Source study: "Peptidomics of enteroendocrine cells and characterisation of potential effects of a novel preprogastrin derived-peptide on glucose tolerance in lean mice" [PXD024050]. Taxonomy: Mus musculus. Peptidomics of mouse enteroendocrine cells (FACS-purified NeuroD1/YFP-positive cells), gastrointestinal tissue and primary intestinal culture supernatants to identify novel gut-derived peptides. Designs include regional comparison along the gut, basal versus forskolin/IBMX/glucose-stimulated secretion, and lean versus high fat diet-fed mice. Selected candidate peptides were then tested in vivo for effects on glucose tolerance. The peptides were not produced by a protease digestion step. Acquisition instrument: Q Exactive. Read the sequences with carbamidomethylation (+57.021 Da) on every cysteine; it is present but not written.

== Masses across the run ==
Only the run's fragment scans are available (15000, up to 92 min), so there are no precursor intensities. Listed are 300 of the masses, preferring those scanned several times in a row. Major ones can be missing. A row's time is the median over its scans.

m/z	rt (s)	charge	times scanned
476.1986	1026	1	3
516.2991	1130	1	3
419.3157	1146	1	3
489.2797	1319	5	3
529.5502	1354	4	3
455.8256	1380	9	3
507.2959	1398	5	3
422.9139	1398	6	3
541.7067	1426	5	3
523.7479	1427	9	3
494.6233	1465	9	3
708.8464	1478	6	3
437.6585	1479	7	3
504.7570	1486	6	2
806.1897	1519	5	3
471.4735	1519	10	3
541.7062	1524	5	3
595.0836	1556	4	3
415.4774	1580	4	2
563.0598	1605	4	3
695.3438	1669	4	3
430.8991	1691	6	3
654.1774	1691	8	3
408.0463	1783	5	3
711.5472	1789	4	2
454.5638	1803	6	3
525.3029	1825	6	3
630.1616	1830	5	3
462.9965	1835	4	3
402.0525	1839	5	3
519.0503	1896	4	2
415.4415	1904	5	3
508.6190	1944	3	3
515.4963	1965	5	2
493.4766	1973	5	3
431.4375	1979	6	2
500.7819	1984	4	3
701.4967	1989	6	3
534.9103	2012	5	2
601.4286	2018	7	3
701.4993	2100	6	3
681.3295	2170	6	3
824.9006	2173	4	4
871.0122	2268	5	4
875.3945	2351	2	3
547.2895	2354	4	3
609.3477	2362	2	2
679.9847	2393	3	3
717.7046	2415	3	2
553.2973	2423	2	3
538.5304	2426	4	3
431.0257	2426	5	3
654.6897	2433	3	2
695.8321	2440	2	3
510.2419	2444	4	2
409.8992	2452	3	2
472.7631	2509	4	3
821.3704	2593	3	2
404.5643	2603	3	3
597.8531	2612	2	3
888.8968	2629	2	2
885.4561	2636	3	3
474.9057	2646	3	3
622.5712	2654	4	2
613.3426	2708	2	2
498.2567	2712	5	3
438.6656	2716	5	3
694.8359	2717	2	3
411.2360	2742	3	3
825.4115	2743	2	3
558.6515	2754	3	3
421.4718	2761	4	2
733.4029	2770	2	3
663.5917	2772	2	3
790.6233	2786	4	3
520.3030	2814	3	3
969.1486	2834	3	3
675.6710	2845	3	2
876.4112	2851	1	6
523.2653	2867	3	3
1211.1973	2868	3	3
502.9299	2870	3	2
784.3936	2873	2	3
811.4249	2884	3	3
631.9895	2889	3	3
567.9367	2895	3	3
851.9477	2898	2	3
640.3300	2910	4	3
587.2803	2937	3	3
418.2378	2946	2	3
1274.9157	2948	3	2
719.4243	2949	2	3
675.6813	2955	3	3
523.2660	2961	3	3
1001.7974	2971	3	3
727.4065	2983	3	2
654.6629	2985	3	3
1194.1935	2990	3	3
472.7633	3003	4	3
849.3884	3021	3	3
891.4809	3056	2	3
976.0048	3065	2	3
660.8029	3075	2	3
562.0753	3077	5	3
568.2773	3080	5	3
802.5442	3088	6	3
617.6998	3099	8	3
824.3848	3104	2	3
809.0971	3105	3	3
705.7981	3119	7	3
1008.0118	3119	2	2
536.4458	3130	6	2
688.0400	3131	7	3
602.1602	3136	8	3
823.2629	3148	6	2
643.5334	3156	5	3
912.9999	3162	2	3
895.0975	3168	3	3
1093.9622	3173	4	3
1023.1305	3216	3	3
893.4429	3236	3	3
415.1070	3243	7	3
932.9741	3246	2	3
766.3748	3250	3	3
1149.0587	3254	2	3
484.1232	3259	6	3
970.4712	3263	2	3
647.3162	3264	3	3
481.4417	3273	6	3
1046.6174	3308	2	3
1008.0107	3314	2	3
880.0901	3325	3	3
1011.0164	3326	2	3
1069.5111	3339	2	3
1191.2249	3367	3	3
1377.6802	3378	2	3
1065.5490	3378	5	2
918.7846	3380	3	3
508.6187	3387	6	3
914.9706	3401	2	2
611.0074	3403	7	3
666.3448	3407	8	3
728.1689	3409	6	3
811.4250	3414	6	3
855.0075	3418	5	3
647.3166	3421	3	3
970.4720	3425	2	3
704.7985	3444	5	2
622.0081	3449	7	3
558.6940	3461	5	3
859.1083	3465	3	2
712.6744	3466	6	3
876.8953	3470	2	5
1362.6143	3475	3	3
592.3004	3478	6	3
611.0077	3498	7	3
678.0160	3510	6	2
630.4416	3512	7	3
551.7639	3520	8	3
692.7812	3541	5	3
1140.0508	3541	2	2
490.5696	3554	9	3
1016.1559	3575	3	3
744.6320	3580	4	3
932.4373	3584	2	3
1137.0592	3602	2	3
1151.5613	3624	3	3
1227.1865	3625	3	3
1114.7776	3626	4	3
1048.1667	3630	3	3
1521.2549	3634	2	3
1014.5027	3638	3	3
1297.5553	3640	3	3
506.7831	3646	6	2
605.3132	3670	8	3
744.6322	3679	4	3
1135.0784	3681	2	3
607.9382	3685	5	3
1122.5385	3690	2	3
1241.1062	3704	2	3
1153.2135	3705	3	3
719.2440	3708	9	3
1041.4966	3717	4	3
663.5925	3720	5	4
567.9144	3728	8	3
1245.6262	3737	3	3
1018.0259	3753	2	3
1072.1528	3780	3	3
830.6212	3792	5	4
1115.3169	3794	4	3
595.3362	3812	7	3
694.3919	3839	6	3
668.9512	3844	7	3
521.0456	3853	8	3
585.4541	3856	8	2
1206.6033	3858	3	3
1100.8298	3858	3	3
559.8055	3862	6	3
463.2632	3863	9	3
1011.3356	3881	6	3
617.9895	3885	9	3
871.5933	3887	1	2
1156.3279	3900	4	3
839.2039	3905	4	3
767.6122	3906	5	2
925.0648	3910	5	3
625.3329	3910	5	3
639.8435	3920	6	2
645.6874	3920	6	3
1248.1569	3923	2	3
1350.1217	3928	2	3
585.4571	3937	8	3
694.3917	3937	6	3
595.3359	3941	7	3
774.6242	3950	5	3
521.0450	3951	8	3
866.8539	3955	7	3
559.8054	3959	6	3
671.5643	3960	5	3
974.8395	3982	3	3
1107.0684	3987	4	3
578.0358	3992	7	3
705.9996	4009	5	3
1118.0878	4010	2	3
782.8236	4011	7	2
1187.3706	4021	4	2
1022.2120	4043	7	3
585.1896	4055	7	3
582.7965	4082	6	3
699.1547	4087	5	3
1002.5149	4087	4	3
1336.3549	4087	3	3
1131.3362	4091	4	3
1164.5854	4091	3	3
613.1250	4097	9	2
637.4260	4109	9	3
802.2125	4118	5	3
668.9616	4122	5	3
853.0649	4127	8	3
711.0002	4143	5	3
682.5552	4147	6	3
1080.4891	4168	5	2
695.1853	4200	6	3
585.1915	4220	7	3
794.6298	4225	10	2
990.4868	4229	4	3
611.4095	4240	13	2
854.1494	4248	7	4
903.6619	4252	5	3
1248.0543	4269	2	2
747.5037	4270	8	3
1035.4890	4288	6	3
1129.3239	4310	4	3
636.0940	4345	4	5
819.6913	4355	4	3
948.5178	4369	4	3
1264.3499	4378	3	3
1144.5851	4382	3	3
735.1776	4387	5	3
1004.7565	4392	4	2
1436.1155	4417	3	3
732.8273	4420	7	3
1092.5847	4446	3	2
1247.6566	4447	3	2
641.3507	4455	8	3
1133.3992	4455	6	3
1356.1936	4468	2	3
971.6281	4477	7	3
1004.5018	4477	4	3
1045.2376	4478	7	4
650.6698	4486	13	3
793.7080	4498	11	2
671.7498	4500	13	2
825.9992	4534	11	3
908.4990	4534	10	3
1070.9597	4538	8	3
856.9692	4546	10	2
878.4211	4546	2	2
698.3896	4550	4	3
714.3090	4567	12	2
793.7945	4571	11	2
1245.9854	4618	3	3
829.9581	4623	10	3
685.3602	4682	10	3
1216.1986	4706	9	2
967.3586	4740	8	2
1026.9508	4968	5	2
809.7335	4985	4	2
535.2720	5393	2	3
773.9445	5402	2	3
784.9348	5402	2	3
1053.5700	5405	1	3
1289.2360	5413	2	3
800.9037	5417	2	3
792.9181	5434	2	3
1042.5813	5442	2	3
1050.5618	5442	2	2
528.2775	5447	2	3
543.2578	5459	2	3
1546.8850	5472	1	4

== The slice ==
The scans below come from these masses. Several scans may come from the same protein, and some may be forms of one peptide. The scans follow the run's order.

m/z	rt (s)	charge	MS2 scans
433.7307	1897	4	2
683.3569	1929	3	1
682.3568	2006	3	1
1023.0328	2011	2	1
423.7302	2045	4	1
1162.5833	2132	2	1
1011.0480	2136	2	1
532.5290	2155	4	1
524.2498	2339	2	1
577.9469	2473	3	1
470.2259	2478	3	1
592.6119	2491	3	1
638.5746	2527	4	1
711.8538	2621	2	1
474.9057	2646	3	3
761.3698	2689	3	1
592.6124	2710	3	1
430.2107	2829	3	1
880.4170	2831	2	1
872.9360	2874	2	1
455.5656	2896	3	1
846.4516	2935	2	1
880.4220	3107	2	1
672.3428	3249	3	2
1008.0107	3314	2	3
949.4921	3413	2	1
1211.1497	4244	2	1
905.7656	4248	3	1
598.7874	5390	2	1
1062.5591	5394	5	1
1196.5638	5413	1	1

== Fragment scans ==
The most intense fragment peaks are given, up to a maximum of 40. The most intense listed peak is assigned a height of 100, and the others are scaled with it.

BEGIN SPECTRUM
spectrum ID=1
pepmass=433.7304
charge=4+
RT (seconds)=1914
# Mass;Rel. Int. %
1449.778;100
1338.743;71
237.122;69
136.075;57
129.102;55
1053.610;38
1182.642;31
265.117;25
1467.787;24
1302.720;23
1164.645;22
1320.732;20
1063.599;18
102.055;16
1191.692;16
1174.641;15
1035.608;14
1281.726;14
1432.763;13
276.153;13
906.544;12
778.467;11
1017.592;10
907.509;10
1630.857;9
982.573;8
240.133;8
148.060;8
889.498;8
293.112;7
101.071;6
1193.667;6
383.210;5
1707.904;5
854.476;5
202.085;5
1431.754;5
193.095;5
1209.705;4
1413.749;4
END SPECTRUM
Candidate peptides:
* TYEGVEAKRFFKKE, probability 0.99
Explained peaks:
y1 148.060
y2 276.153
y6 854.476
y7 982.573
y8 1053.610
y9 1182.642
y10 1281.726
y11 1338.743
y12 1467.787
y13 1630.857
b2 265.117
y8-H2O 1035.608
y9-H2O 1164.645
y11-H2O 1320.732
y12-H2O 1449.778
a2 237.122
internal YE 293.112
immonium E 102.055
immonium Y 136.075

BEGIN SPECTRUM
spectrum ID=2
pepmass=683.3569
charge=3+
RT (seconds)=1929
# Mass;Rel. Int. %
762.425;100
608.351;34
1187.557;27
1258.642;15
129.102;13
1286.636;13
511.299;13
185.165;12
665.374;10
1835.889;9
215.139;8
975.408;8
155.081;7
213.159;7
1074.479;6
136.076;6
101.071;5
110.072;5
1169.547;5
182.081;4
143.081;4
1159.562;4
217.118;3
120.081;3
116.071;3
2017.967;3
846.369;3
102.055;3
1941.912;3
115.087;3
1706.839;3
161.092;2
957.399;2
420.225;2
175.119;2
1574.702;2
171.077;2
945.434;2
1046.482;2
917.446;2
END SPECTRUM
Candidate peptides:
* LVEGERSSGSQGVPGPPAPAR, probability 0.90
Explained peaks:
y1 175.119
y5 511.299
y6 608.351
y7 665.374
y8 762.425
y18 1706.839
y19 1835.889
b2 213.159
b12 1187.557
b13 1286.636
b12-H2O 1169.547
a2 185.165
a12 1159.562
a13 1258.642
internal PG 155.081
internal PGPPA 420.225
immonium Q 101.071
immonium E 102.055

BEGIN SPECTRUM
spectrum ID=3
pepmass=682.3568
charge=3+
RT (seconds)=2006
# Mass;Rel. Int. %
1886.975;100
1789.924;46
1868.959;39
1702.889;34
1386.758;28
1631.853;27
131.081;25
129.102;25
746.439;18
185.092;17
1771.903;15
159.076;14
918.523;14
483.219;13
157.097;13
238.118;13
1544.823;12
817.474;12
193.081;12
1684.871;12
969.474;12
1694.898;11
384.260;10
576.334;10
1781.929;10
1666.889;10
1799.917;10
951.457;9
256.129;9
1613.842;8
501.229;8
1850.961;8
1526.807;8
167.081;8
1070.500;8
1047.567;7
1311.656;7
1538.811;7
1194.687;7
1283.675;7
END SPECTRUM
Candidate peptides:
* SAPSASGTPNKETAGLKVGVSS, probability 0.99
Explained peaks:
y2 193.081
y6 576.334
y8 746.439
y9 817.474
y10 918.523
y11 1047.567
y14 1386.758
y16 1544.823
y17 1631.853
y18 1702.889
y19 1789.924
y20 1886.975
b2 159.076
b3 256.129
b6 501.229
y16-H2O 1526.807
y17-H2O 1613.842
y18-H2O 1684.871
y19-H2O 1771.903
y20-H2O 1868.959
b3-H2O 238.118
b6-H2O 483.219
a2 131.081
internal VG-CO 129.102
internal VG 157.097
internal PS-H2O 167.081
internal PS 185.092
internal KVGV 384.260

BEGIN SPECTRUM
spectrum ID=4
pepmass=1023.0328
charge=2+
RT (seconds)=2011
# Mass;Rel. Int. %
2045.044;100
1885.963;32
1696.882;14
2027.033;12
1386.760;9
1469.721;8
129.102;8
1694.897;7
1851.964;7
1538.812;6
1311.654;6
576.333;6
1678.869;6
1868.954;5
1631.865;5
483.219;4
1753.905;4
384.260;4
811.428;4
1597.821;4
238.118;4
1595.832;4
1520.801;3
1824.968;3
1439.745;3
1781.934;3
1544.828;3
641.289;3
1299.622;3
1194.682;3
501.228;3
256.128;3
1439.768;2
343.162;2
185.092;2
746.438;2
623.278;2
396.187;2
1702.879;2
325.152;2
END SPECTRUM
Same neutral mass as scan 3, at another charge and at about the same time. The peaks in common include that scan's b3, b6, y6, y8, y14, y16, y17 and y18.
Candidate peptides:
* SAPSASGTPNKETAGLKVGVSS, probability 0.90
Explained peaks:
y6 576.333
y8 746.438
y14 1386.760
y16 1544.828
y17 1631.865
y18 1702.879
b3 256.128
b4 343.162
b6 501.228
b14 1299.622
b16 1469.721
b17 1597.821
b18 1696.882
b19 1753.905
y20-H2O 1868.954
b3-H2O 238.118
b4-H2O 325.152
b5-H2O 396.187
b6-H2O 483.219
b8-H2O 641.289
b18-H2O 1678.869
parent 2045.044
internal KVGV 384.260

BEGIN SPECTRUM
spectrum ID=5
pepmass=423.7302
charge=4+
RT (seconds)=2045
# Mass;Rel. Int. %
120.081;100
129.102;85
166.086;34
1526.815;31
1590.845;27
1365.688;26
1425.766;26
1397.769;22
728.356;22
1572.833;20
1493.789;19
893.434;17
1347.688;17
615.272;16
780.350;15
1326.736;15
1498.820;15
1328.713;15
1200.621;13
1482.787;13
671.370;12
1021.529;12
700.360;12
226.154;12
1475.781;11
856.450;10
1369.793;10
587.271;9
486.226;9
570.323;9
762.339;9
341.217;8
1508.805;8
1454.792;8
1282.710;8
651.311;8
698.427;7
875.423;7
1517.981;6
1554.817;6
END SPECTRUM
Candidate peptides:
* TPKGSSLKIEERAEF, probability 0.99
Explained peaks:
y1 166.086
y5 651.311
y6 780.350
y7 893.434
y8 1021.529
y12 1365.688
y13 1493.789
y14 1590.845
b7 671.370
b12 1326.736
b13 1397.769
b14 1526.815
y6-H2O 762.339
y7-H2O 875.423
y12-H2O 1347.688
y13-H2O 1475.781
y14-H2O 1572.833
b14-H2O 1508.805
a14 1498.820
internal PK 226.154
internal EERA 486.226
internal PKGSSL 570.323
immonium F 120.081

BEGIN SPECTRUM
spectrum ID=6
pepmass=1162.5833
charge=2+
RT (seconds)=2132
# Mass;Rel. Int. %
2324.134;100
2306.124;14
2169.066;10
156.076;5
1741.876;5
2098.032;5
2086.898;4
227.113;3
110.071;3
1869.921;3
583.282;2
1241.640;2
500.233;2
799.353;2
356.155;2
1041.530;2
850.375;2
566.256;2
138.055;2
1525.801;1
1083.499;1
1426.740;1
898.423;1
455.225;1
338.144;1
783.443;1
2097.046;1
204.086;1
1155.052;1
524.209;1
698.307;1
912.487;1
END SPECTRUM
Candidate peptides:
* LRQKQEEESLGQVTDQVEAH, probability 0.99
Explained peaks:
y1 156.076
y2 227.113
y3 356.155
y4 455.225
y5 583.282
y6 698.307
y7 799.353
y8 898.423
y10 1083.499
b6 783.443
b7 912.487
b8 1041.530
b10 1241.640
b12 1426.740
b13 1525.801
b15 1741.876
b16 1869.921
b18 2098.032
b19 2169.066
y3-H2O 338.144
y5-NH3 566.256
parent 2324.134
immonium H 110.071

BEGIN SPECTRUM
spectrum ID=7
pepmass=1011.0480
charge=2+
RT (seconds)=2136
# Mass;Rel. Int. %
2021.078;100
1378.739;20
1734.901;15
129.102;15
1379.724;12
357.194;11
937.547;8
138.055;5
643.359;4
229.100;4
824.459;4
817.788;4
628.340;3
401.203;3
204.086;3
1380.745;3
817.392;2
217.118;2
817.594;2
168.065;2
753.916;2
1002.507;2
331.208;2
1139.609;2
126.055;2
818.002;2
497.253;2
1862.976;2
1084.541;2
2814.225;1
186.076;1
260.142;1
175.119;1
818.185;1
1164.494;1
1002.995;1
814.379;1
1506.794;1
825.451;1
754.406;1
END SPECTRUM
Candidate peptides:
* ASKPMKPAASDLPVPAEGVR, probability 0.90
Explained peaks:
y1 175.119
y3 331.208
y6 628.340
y8 824.459
y9 937.547
y11 1139.609
y14 1378.739
y15(2+) 753.916
y17 1734.901
b6 643.359
b11 1084.541
b5-H2O 497.253
parent 2021.078
internal KPM 357.194

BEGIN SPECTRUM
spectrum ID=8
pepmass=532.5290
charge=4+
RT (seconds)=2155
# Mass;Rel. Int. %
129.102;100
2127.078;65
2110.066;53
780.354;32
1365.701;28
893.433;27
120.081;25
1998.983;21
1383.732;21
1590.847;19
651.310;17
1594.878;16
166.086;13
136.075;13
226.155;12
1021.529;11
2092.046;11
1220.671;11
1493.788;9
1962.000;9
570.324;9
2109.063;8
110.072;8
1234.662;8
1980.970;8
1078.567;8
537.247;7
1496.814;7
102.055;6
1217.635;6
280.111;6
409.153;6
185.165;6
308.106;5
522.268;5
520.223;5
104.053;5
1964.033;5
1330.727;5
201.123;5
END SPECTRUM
Compared with scan 5, the neutral mass is about 435.20 Da heavier. Shared peaks include that scan's y1, y5, y6, y7, y8, y12, y13 and y14. Moved by the same mass: that scan's b14 to 1962.000 (b17 here).
Candidate peptides:
* KCFTPKGSSLKIEERAEF, probability 0.99
Explained peaks:
y1 166.086
y4 522.268
y5 651.310
y6 780.354
y7 893.433
y8 1021.529
y12 1365.701
y13 1493.788
y14 1590.847
y17 1998.983
b4 537.247
b11 1234.662
b17 1962.000
y17-H2O 1980.970
b4-NH3 520.223
b11-NH3 1217.635
b12-NH3 1330.727
parent 2127.078
internal CFT 409.153
internal PKGSSL 570.324
immonium E 102.055
immonium F 120.081

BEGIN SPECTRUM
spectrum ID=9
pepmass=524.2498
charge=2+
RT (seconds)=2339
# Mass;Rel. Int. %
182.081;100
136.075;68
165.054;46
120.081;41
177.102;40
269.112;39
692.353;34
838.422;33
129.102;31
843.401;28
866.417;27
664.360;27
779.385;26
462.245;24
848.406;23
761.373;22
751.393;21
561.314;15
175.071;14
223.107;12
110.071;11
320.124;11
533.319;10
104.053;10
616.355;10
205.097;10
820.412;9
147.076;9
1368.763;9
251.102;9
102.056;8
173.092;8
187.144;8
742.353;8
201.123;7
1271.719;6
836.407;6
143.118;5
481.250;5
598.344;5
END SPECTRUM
Candidate peptides:
* GFTRVMSSY, probability 0.99
Explained peaks:
y1 182.081
y2 269.112
y6 742.353
y7 843.401
b2 205.097
b4 462.245
b5 561.314
b6 692.353
b7 779.385
b8 866.417
y2-H2O 251.102
b7-H2O 761.373
b8-H2O 848.406
a2 177.102
a5 533.319
a6 664.360
a7 751.393
a8 838.422
internal SS-CO 147.076
internal SS 175.071
immonium M 104.053
immonium F 120.081
immonium Y 136.075

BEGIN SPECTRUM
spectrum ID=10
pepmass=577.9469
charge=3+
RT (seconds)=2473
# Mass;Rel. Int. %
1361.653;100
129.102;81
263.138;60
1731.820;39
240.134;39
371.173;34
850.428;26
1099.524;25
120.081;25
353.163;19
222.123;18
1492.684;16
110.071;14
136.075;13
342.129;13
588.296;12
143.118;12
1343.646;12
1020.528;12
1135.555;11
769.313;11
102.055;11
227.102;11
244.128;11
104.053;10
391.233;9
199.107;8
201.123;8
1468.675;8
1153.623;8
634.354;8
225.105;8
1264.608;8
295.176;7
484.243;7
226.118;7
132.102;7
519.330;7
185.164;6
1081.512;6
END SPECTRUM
Candidate peptides:
* [Gln->pyro-Glu]-QKMPEDGLSEDKKPF, probability 0.99
Explained peaks:
y2 263.138
y3 391.233
y4 519.330
y5 634.354
y7 850.428
y9 1020.528
y10 1135.555
y11 1264.608
y12 1361.653
y13 1492.684
b2 240.134
b3 371.173
b7 769.313
y12-H2O 1343.646
b2-H2O 222.123
b3-H2O 353.163
parent 1731.820
internal PE-CO 199.107
internal LS 201.123
internal PE 227.102
internal DK 244.128
internal PED 342.129
immonium E 102.055
immonium M 104.053
immonium F 120.081

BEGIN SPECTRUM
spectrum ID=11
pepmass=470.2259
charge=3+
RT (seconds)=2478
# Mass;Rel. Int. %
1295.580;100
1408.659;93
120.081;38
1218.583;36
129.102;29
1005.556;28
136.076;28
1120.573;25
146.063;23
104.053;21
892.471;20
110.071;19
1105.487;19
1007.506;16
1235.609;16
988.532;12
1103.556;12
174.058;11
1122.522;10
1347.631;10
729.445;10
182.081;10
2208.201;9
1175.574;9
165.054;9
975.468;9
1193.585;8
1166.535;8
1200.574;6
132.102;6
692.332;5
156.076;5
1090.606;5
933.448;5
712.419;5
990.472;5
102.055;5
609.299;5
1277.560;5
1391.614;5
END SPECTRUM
Candidate peptides:
* [Acetyl]-MDDFERRREL, probability 0.95
Explained peaks:
y1 132.102
y5 729.445
y7 1005.556
y8 1120.573
y9 1235.609
b1 174.058
b9 1277.560
y5-NH3 712.419
y7-NH3 988.532
y8-NH3 1103.556
y9-NH3 1218.583
y9-H2O(2+) 609.299
a1 146.063
parent 1408.659
immonium E 102.055
immonium M 104.053
immonium F 120.081

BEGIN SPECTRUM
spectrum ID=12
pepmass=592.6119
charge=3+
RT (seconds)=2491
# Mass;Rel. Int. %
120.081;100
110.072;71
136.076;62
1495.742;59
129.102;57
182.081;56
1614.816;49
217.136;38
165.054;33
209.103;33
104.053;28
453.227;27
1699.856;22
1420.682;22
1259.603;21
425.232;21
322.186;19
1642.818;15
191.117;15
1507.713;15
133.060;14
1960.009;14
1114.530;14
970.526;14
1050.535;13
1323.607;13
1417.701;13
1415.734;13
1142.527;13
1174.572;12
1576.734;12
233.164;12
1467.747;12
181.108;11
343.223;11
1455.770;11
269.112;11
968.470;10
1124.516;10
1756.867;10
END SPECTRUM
Relative to scan 9, this peptide measures about 728.33 Da heavier. The peaks in common include that scan's y1 and y2. Moved by the same mass: scan 9's b6 to 1420.682 (b12 here), b7 to 1507.713 (b13 here).
Candidate peptides:
* MLAHPYGFTRVM[Oxidation]SSY, probability 0.90
Explained peaks:
y1 182.081
y2 269.112
y11 1323.607
b4 453.227
b10 1174.572
b12 1420.682
b13 1507.713
y11-CH4SO 1259.603
b14-H2O 1576.734
a2 217.136
a4 425.232
internal AH-CO 181.108
internal AH 209.103
internal LAH 322.186
immonium M 104.053
immonium H 110.072
immonium F 120.081
immonium Y 136.076

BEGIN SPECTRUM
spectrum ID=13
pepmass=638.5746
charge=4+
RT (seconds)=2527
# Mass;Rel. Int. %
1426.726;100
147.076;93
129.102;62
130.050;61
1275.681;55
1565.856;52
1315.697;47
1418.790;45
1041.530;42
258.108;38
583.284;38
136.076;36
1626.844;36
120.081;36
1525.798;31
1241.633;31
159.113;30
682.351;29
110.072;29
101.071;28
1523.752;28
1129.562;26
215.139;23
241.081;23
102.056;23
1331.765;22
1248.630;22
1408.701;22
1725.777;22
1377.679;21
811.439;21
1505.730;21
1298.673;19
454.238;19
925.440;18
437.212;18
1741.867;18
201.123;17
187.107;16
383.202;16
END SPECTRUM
Compared with scan 6, this peptide measures about 227.12 Da heavier. The peaks in common include scan 6's b8, b10, b12, b13 and b15. Moved by the same mass: scan 6's y1 to 383.202 (y3 here), y2 to 454.238 (y4 here), y3 to 583.284 (y5 here), y4 to 682.351 (y6 here), y6 to 925.440 (y8 here).
Candidate peptides:
* LRQKQEEESLGQVTDQVEAHVQ, probability 0.99
Explained peaks:
y1 147.076
y3 383.202
y4 454.238
y5 583.284
y6 682.351
y8 925.440
b8 1041.530
b10 1241.633
b11 1298.673
b12 1426.726
b13 1525.798
b14 1626.844
b15 1741.867
y1-NH3 130.050
y4-NH3 437.212
b12-H2O 1408.701
internal SL 201.123
internal QE 258.108
immonium Q 101.071
immonium E 102.056
immonium H 110.072

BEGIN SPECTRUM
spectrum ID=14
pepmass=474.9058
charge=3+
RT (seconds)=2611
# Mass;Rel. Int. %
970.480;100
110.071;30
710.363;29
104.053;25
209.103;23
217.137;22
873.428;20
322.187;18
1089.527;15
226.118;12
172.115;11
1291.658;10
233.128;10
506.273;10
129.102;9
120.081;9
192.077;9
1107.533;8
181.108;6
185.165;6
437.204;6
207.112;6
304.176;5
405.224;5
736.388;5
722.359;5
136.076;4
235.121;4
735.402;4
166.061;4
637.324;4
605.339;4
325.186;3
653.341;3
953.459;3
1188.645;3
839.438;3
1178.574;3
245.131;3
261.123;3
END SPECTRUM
Candidate peptides:
* MLAHPYGFTRVM, probability 0.99
Explained peaks:
y3 405.224
y4 506.273
y5 653.341
y6 710.363
y7 873.428
y8 970.480
y9 1107.533
y10 1178.574
y11 1291.658
b2 245.131
b11(2+) 637.324
y8-NH3 953.459
y9-H2O 1089.527
a2 217.137
internal AH-CO 181.108
internal AH 209.103
internal PY-CO 233.128
internal PY 261.123
internal LAH 322.187
internal PYGFTR 722.359
immonium M 104.053
immonium H 110.071
immonium F 120.081
immonium Y 136.076

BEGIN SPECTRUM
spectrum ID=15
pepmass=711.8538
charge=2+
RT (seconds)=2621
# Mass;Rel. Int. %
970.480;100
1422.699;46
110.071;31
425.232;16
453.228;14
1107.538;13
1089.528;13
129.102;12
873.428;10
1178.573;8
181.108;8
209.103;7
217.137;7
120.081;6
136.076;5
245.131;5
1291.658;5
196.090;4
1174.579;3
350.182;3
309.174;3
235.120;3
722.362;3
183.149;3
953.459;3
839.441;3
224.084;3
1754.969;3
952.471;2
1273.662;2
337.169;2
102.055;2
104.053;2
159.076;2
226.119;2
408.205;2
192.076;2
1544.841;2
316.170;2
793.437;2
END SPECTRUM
Same neutral mass as scan 14, at another charge and at about the same time. The peaks in common include that scan's b2, y7, y8, y9, y10 and y11.
Candidate peptides:
* MLAHPYGFTRVM, probability 0.99
Explained peaks:
y7 873.428
y8 970.480
y9 1107.538
y10 1178.573
y11 1291.658
b2 245.131
b3 316.170
b4 453.228
b10 1174.579
y8-H2O 952.471
y8-NH3 953.459
y9-H2O 1089.528
a2 217.137
a4 425.232
parent 1422.699
internal AH-CO 181.108
internal AH 209.103
internal HP 235.120
internal PYGFTR 722.362
immonium M 104.053
immonium H 110.071
immonium F 120.081
immonium Y 136.076

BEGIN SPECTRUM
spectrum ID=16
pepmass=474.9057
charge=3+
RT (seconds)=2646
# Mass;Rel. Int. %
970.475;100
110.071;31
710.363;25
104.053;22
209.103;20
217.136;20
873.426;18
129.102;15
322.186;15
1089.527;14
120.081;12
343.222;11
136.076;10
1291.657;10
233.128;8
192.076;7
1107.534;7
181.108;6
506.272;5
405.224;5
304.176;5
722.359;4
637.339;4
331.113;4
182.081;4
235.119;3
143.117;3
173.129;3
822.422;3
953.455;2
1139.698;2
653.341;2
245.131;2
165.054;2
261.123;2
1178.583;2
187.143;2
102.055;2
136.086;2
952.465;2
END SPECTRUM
Same precursor as scan 14. Recurring here: that scan's y4, y5, y6, y7, y8, y9, y10 and y11.
Candidate peptides:
* MLAHPYGFTRVM, probability 0.99
Explained peaks:
y3 405.224
y4 506.272
y5 653.341
y6 710.363
y7 873.426
y8 970.475
y9 1107.534
y10 1178.583
y11 1291.657
b2 245.131
y8-H2O 952.465
y8-NH3 953.455
y9-H2O 1089.527
a2 217.136
internal AH-CO 181.108
internal AH 209.103
internal PY-CO 233.128
internal HP 235.119
internal PY 261.123
internal LAH 322.186
internal PYGFTR 722.359
immonium M 104.053
immonium H 110.071
immonium F 120.081
immonium Y 136.076

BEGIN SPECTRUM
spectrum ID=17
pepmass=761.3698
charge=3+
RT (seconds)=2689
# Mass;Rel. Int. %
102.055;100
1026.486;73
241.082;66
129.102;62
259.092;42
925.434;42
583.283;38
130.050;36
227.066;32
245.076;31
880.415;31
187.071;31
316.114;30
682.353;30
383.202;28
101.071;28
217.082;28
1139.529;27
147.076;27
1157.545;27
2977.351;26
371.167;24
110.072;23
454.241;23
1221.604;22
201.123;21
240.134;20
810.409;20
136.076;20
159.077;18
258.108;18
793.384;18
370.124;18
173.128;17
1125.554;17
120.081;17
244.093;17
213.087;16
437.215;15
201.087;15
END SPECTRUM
Relative to scan 13, the neutral mass is about 269.18 Da lighter. Recurring here: scan 13's y1, y3, y4, y5, y6 and y8. Shifted by that mass: scan 13's b12 to 1157.545 (b10 here).
Candidate peptides:
* QKQEEESLGQVTDQVEAHVQ, probability 0.90
Explained peaks:
y1 147.076
y3 383.202
y4 454.241
y5 583.283
y6 682.353
y7 810.409
y8 925.434
y9 1026.486
y10 1125.554
b10 1157.545
y1-NH3 130.050
y4-NH3 437.215
y7-NH3 793.384
b2-NH3 240.134
b2-H2O(2+) 120.081
b10-H2O 1139.529
a1 101.071
internal SL-CO 173.128
internal EA 201.087
internal SL 201.123
internal ES 217.082
internal EE-H2O 241.082
internal DQ 244.093
internal QE 258.108
internal EE 259.092
immonium E 102.055
immonium H 110.072

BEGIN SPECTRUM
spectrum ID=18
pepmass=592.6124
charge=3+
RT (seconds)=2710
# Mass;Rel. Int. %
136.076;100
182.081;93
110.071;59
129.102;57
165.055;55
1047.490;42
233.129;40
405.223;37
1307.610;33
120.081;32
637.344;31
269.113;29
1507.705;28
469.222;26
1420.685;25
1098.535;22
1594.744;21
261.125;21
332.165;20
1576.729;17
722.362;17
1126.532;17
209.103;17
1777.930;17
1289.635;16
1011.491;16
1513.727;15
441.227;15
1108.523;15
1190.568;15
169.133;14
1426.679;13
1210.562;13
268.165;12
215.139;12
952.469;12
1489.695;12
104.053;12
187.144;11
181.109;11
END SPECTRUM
The same precursor as scan 12, but 4 min later. A modification may sit on another residue here, which would move the fragments between the two sites. Shared peaks include scan 12's b12, b13, y1 and y2.
Candidate peptides:
* M[Oxidation]LAHPYGFTRVMSSY, probability 0.99
Explained peaks:
y1 182.081
y2 269.113
y9 1047.490
y10 1210.562
y11 1307.610
b2 261.125
b3 332.165
b4 469.222
b10 1190.568
b11 1289.635
b12 1420.685
b13 1507.705
b14 1594.744
y12-H2O 1426.679
b3-CH4SO 268.165
b4-CH4SO 405.223
b7-CH4SO 722.362
b13-H2O 1489.695
b14-H2O 1576.729
a2 233.129
a4 441.227
internal AH-CO 181.109
internal AH 209.103
immonium M 104.053
immonium H 110.071
immonium F 120.081
immonium Y 136.076

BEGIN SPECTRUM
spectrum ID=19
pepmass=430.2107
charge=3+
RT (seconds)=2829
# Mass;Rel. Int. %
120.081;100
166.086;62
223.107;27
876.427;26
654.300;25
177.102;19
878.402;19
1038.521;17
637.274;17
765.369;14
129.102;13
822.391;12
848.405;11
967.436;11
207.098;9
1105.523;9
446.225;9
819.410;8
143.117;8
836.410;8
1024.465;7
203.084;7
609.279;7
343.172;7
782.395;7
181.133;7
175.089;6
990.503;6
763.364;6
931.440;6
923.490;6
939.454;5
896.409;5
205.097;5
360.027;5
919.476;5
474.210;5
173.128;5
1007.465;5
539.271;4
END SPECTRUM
Candidate peptides:
* DARMYKMAVGF, probability 0.99
Explained peaks:
y1 166.086
y2 223.107
b3 343.172
b4 474.210
b5 637.274
b6 765.369
b7 896.409
y2-H2O 205.097
b7-H2O 878.402
b10-H2O 1105.523
a5 609.279
internal MA-CO 175.089
internal MA 203.084
immonium F 120.081

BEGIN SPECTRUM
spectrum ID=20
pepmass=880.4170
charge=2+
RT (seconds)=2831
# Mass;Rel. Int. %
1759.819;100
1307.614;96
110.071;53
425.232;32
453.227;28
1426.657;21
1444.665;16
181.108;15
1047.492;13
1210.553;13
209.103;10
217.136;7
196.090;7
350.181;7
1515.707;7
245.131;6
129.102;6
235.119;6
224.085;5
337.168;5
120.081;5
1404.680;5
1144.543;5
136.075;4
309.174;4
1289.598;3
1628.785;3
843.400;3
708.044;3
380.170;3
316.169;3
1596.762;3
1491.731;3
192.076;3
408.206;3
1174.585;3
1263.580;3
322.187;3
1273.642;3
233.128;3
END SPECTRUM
Relative to scan 12, this peptide measures about 15.99 Da lighter. Shared peaks include that scan's b4 and b10. Moved by the same mass: scan 12's b12 to 1404.680, b13 to 1491.731, y11 to 1307.614.
Candidate peptides:
* MLAHPYGFTRVMSSY, probability 0.99
Explained peaks:
y7 843.400
y9 1047.492
y10 1210.553
y11 1307.614
y12 1444.665
y13 1515.707
y14 1628.785
b2 245.131
b3 316.169
b4 453.227
b10 1174.585
b11 1273.642
b12 1404.680
b13 1491.731
y11-H2O 1289.598
y12-H2O 1426.657
a2 217.136
a4 425.232
parent 1759.819
internal AH-CO 181.108
internal AH 209.103
internal HP 235.119
internal LAH 322.187
immonium H 110.071
immonium F 120.081
immonium Y 136.075

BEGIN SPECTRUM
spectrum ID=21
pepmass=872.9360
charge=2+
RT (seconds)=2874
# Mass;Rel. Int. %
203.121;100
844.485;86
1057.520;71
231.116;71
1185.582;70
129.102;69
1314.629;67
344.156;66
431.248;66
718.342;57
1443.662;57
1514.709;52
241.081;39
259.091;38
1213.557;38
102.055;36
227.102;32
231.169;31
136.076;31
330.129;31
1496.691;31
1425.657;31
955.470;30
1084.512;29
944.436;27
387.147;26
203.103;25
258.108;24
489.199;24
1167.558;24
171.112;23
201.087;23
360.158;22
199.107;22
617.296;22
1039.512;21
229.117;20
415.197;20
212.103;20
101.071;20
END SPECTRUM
Candidate peptides:
* MVEEKTPEIQEEAVL, probability 0.99
Explained peaks:
y2 231.169
y4 431.248
b2 231.116
b3 360.158
b4 489.199
b5 617.296
b6 718.342
b8 944.436
b9 1057.520
b10 1185.582
b11 1314.629
b12 1443.662
b13 1514.709
b9-H2O 1039.512
b10-H2O 1167.558
b12-H2O 1425.657
b13-H2O 1496.691
a2 203.121
internal AV 171.112
internal TP 199.107
internal EA 201.087
internal PE 227.102
internal VE 229.117
internal EE-H2O 241.081
internal QE 258.108
internal EE 259.091
internal EEA 330.129
internal QEE 387.147
immonium Q 101.071
immonium E 102.055

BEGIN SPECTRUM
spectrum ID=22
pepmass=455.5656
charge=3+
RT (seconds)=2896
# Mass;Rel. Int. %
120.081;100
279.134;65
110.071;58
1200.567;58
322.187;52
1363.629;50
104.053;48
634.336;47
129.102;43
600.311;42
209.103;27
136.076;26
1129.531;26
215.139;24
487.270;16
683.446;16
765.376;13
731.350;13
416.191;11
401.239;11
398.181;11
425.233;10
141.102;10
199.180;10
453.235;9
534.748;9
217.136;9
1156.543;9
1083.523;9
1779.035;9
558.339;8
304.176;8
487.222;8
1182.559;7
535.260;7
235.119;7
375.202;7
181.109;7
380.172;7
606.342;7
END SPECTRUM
Candidate peptides:
* KMAVGFMLAHPY, probability 0.99
Explained peaks:
y2 279.134
y3 416.191
y4 487.222
y5 600.311
y6 731.350
b5 487.270
b6 634.336
b7 765.376
y3-H2O 398.181
b10-NH3(2+) 535.260
a6 606.342
internal AH-CO 181.109
internal AH 209.103
internal HP 235.119
internal LAH 322.187
internal AVGF 375.202
immonium M 104.053
immonium H 110.071
immonium F 120.081
immonium Y 136.076

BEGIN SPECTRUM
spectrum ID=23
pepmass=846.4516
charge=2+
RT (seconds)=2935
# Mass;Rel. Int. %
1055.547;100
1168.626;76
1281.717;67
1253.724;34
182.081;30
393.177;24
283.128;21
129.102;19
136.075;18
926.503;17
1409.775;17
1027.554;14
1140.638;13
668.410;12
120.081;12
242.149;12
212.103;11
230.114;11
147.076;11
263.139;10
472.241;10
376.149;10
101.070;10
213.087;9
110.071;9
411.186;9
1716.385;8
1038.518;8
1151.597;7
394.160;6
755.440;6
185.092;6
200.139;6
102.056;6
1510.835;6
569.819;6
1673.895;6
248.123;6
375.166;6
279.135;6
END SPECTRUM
Candidate peptides:
* IAVREVSGNELIQTY, probability 0.99
Explained peaks:
y1 182.081
y2 283.128
y3 411.186
b6 668.410
b7 755.440
b9 926.503
b10 1055.547
b11 1168.626
b12 1281.717
b13 1409.775
y3-H2O 393.177
y3-NH3 394.160
b10-NH3 1038.518
b11-NH3 1151.597
a10 1027.554
a11 1140.638
a12 1253.724
internal QT-H2O 212.103
internal QT 230.114
internal IQ 242.149
immonium Q 101.070
immonium E 102.056
immonium Y 136.075

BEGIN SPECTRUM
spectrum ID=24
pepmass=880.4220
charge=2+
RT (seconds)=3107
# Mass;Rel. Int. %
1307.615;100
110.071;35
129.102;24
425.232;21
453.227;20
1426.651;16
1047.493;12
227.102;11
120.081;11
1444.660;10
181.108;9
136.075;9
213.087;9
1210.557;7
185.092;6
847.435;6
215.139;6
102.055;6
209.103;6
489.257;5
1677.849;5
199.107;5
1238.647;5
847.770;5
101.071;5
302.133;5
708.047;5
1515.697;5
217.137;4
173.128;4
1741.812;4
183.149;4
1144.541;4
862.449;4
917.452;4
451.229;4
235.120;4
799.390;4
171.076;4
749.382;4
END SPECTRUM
Same precursor as scan 20, but 5 min later. Shared peaks include that scan's b4, y9, y10, y11, y12 and y13.
Candidate peptides:
* MLAHPYGFTRVMSSY, probability 0.90
Explained peaks:
y9 1047.493
y10 1210.557
y11 1307.615
y12 1444.660
y13 1515.697
b4 453.227
y12-H2O 1426.651
a2 217.137
a4 425.232
internal AH-CO 181.108
internal AH 209.103
internal HP 235.120
immonium H 110.071
immonium F 120.081
immonium Y 136.075

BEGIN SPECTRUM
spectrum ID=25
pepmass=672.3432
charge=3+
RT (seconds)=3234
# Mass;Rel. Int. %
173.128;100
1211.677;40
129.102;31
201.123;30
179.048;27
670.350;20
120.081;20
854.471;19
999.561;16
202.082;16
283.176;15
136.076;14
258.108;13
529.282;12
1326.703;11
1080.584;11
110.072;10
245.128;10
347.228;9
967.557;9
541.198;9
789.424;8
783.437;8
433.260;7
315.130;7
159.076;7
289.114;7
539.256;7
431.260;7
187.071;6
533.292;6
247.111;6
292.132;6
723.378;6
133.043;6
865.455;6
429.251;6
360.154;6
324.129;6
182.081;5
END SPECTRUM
Candidate peptides:
* SISNSAEDPFIAIHADSKL, probability 0.99
Explained peaks:
y3 347.228
y5 533.292
y6 670.350
y7 783.437
y8 854.471
y9 967.557
y11 1211.677
y12 1326.703
b2 201.123
a2 173.128
internal SA 159.076
internal AD 187.071
internal SN 202.082
internal PF 245.128
internal SNS 289.114
internal HAD 324.129
internal DPF 360.154
internal PFIA 429.251
immonium H 110.072
immonium F 120.081

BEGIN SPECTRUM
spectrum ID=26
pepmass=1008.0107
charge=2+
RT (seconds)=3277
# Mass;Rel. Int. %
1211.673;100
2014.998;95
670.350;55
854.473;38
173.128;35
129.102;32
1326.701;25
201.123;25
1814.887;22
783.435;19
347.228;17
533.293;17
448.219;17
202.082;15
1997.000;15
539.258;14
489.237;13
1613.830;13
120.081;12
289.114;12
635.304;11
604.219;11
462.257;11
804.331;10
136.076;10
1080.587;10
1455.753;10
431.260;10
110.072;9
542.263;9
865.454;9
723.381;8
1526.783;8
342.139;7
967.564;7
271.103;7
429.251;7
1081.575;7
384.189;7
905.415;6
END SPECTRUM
The same neutral mass as scan 25, at another charge. Recurring here: that scan's y3, y5, y6, y7, y8, y9, y11 and y12.
Candidate peptides:
* SISNSAEDPFIAIHADSKL, probability 0.99
Explained peaks:
y3 347.228
y4 462.257
y5 533.293
y6 670.350
y7 783.435
y8 854.473
y9 967.564
y11 1211.673
y12 1326.701
y13 1455.753
y14 1526.783
y15 1613.830
y17 1814.887
b2 201.123
b5 489.237
b8 804.331
b4-H2O 384.189
b6-H2O 542.263
a2 173.128
parent 2014.998
internal SN 202.082
internal SNS-H2O 271.103
internal SNS 289.114
internal PFIA 429.251
immonium H 110.072
immonium F 120.081

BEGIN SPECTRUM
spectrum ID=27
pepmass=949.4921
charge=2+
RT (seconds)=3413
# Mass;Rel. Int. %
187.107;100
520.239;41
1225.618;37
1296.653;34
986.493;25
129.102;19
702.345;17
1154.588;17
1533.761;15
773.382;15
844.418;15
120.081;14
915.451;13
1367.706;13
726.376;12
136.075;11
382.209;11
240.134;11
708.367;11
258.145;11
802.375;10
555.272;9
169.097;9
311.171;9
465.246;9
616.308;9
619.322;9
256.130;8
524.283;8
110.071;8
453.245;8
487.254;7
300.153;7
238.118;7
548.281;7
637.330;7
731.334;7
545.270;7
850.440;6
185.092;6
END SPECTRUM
Candidate peptides:
* LADPSAFAAAAPAAAATTAAPA, probability 0.99
Explained peaks:
y2 187.107
y3 258.145
b3 300.153
b6 555.272
b7 702.345
b8 773.382
b9 844.418
b10 915.451
b11 986.493
b13 1154.588
b14 1225.618
b15 1296.653
y2-H2O 169.097
y3-H2O 240.134
y4-H2O 311.171
y9-H2O 726.376
internal PS 185.092
internal PSA-H2O 238.118
internal PSA 256.130
internal PAAAA 382.209
internal PSAFAA 545.270
immonium F 120.081

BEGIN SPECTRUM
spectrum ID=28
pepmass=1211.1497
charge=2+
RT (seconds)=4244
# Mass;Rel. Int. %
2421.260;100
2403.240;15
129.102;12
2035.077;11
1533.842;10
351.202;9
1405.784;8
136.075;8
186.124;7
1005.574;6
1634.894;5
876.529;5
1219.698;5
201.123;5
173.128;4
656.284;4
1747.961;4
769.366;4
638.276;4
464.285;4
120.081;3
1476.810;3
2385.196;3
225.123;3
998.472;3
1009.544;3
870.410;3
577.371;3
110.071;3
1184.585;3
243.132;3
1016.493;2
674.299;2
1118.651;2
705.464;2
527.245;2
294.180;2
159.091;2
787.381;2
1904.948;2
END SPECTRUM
Candidate peptides:
* SLADGTELTGAWTIEGNKLIGKF, probability 0.90
Explained peaks:
y2 294.180
y3 351.202
y4 464.285
y5 577.371
y6 705.464
y8 876.529
y9 1005.574
y10 1118.651
y11 1219.698
y12 1405.784
y13 1476.810
y14 1533.842
y15 1634.894
y16 1747.961
y19 2035.077
b2 201.123
b7 674.299
b8 787.381
b11 1016.493
y19-NH3(2+) 1009.544
b6-H2O 527.245
b7-H2O 656.284
b8-H2O 769.366
b9-H2O 870.410
b11-H2O 998.472
a2 173.128
parent 2421.260
internal GK 186.124
internal EL-H2O 225.123
internal EL 243.132
immonium F 120.081
immonium W 159.091

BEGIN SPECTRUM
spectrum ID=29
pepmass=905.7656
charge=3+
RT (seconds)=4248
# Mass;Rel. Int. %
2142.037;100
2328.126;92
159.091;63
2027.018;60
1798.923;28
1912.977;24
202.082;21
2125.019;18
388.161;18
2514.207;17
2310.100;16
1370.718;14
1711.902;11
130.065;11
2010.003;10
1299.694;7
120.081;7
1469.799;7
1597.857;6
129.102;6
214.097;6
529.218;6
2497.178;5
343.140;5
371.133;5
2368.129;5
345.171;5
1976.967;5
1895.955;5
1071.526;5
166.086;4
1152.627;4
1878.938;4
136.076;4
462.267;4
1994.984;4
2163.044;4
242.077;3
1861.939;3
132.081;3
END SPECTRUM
Candidate peptides:
* SNWWDNNSNQVAFSRGNRGFIVF, probability 0.99
Explained peaks:
y1 166.086
y10 1152.627
y11 1299.694
y13 1469.799
y14 1597.857
y15 1711.902
y16 1798.923
y17 1912.977
y18 2027.018
y19 2142.037
y19(2+) 1071.526
y20 2328.126
y21 2514.207
b2 202.082
b3 388.161
y17-NH3 1895.955
y18-NH3 2010.003
y19-NH3 2125.019
y20-H2O 2310.100
y21-NH3 2497.178
b3-NH3 371.133
immonium F 120.081
immonium W 159.091

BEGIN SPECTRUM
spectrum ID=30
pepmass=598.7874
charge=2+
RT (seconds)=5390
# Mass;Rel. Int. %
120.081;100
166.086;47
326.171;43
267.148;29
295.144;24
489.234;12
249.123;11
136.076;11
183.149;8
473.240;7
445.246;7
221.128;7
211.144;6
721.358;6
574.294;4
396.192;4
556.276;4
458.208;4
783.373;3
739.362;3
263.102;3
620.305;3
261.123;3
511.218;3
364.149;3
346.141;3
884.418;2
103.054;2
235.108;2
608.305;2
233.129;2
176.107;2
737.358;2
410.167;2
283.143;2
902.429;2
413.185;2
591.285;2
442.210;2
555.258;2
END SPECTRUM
Candidate peptides:
* FFYPLDFTF, probability 0.99
Explained peaks:
y1 166.086
y6 739.362
y7 902.429
b2 295.144
b3 458.208
b4 555.258
b6 783.373
y2-H2O 249.123
y3-H2O 396.192
y4-H2O 511.218
y6-H2O 721.358
y7-H2O 884.418
a2 267.148
internal PL-CO 183.149
internal PL 211.144
internal YP-CO 233.129
internal DF-CO 235.108
internal YP 261.123
internal DF 263.102
internal PLD 326.171
internal DFT-H2O 346.141
internal DFT 364.149
internal PLDF 473.240
internal YPLD 489.234
immonium F 120.081
immonium Y 136.076

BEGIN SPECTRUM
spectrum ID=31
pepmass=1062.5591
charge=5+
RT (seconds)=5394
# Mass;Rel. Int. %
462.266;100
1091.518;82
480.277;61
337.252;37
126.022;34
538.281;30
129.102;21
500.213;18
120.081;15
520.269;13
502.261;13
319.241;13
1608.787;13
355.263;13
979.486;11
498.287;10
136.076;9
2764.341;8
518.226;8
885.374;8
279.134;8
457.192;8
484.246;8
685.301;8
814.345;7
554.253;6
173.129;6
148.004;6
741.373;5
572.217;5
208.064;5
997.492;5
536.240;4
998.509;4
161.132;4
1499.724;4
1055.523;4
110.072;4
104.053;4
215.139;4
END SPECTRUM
Candidate peptides: no peptide assigned

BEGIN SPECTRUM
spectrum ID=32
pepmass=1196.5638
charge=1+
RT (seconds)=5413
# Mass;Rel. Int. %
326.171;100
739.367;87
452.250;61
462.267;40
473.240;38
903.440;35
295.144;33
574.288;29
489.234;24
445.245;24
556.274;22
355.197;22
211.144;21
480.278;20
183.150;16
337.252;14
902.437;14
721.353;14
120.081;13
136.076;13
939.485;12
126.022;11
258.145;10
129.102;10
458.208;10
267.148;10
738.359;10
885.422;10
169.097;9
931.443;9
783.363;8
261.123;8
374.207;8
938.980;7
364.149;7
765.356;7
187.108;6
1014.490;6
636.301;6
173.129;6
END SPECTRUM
Same neutral mass as scan 30, in a different charge state and at about the same time. The peaks in common include scan 30's b2, b3, y6 and y7.
Candidate peptides:
* FFYPLDFTF, probability 0.80
* PLDFTFVCPT, probability 0.10
Different peptides fit this precursor.
Explained peaks (best match):
y6 739.367
y7 902.437
b2 295.144
b3 458.208
y6-H2O 721.353
b6-H2O 765.356
a2 267.148
internal PLD 326.171
internal DFT 364.149
internal YPL 374.207
internal PLDF 473.240
internal YPLD 489.234
internal PLDFT 574.288
immonium F 120.081
immonium Y 136.076

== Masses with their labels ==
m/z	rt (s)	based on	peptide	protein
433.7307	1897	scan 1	TYEGVEAKRFFKKE	Fabp2
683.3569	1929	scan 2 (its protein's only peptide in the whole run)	LVEGERSSGSQGVPGPPAPAR	Gipc2 (rests on one peptide)
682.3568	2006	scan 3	SAPSASGTPNKETAGLKVGVSS	Cald1
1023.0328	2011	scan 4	SAPSASGTPNKETAGLKVGVSS	Cald1
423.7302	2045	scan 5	TPKGSSLKIEERAEF	Cald1
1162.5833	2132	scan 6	LRQKQEEESLGQVTDQVEAH	Cald1
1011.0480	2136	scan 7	ASKPMKPAASDLPVPAEGVR	Cald1
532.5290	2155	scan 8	KCFTPKGSSLKIEERAEF	Cald1
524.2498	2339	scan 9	GFTRVMSSY	Amy2a5 (or a close relative)
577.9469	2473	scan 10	[Gln->pyro-Glu]-QKMPEDGLSEDKKPF	Cald1
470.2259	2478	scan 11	[Acetyl]-MDDFERRREL	Cald1
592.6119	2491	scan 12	MLAHPYGFTRVM[Oxidation]SSY	Amy2a5 (or a close relative)
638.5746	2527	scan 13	LRQKQEEESLGQVTDQVEAHVQ	Cald1
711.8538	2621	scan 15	MLAHPYGFTRVM	Amy2a5 (or a close relative)
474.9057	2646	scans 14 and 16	MLAHPYGFTRVM	Amy2a5 (or a close relative)
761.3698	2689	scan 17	QKQEEESLGQVTDQVEAHVQ	Cald1
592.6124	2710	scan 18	M[Oxidation]LAHPYGFTRVMSSY	Amy2a5 (or a close relative)
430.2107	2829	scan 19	DARMYKMAVGF	Amy2a5
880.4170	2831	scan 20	MLAHPYGFTRVMSSY	Amy2a5 (or a close relative)
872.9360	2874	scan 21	MVEEKTPEIQEEAVL	Cald1
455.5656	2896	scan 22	KMAVGFMLAHPY	Amy2a5 (or a close relative)
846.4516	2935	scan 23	IAVREVSGNELIQTY	Fabp2
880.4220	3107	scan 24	MLAHPYGFTRVMSSY	Amy2a5 (or a close relative)
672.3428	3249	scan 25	SISNSAEDPFIAIHADSKL	Amy2a5
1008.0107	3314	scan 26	SISNSAEDPFIAIHADSKL	Amy2a5
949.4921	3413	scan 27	LADPSAFAAAAPAAAATTAAPA	Rplp0
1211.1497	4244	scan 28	SLADGTELTGAWTIEGNKLIGKF	Fabp2
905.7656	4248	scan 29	SNWWDNNSNQVAFSRGNRGFIVF	Amy2a5
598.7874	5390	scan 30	FFYPLDFTF	Prdx1 (or a close relative)
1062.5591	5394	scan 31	no label	-
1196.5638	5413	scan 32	FFYPLDFTF (uncertain)	Prdx1 (or a close relative), if the peptide is right

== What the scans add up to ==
- Scans 1, 23 and 28: 3 peptides of Fatty acid-binding protein, intestinal (Fabp2, P55050). These scans cover residues 72-94 and 104-132 of its 132 residues.
- Scans 3, 4, 5, 6, 7, 8, 10, 11, 13, 17 and 21: 10 peptides of Caldesmon 1 (Cald1, E9QA15). These scans cover residues 1-10, 50-71, 209-223, 596-628, 666-685 and 698-719 of its 768 residues.
- Scans 9, 12, 14, 15, 16, 18, 19, 20, 22, 24, 25, 26 and 29: 7 peptides of Pancreatic alpha-amylase 2a5 (Amy2a5, P00688). These scans cover residues 329-354, 419-441 and 490-508 of its 508 residues. 4 of the peptides could also come from a close relative.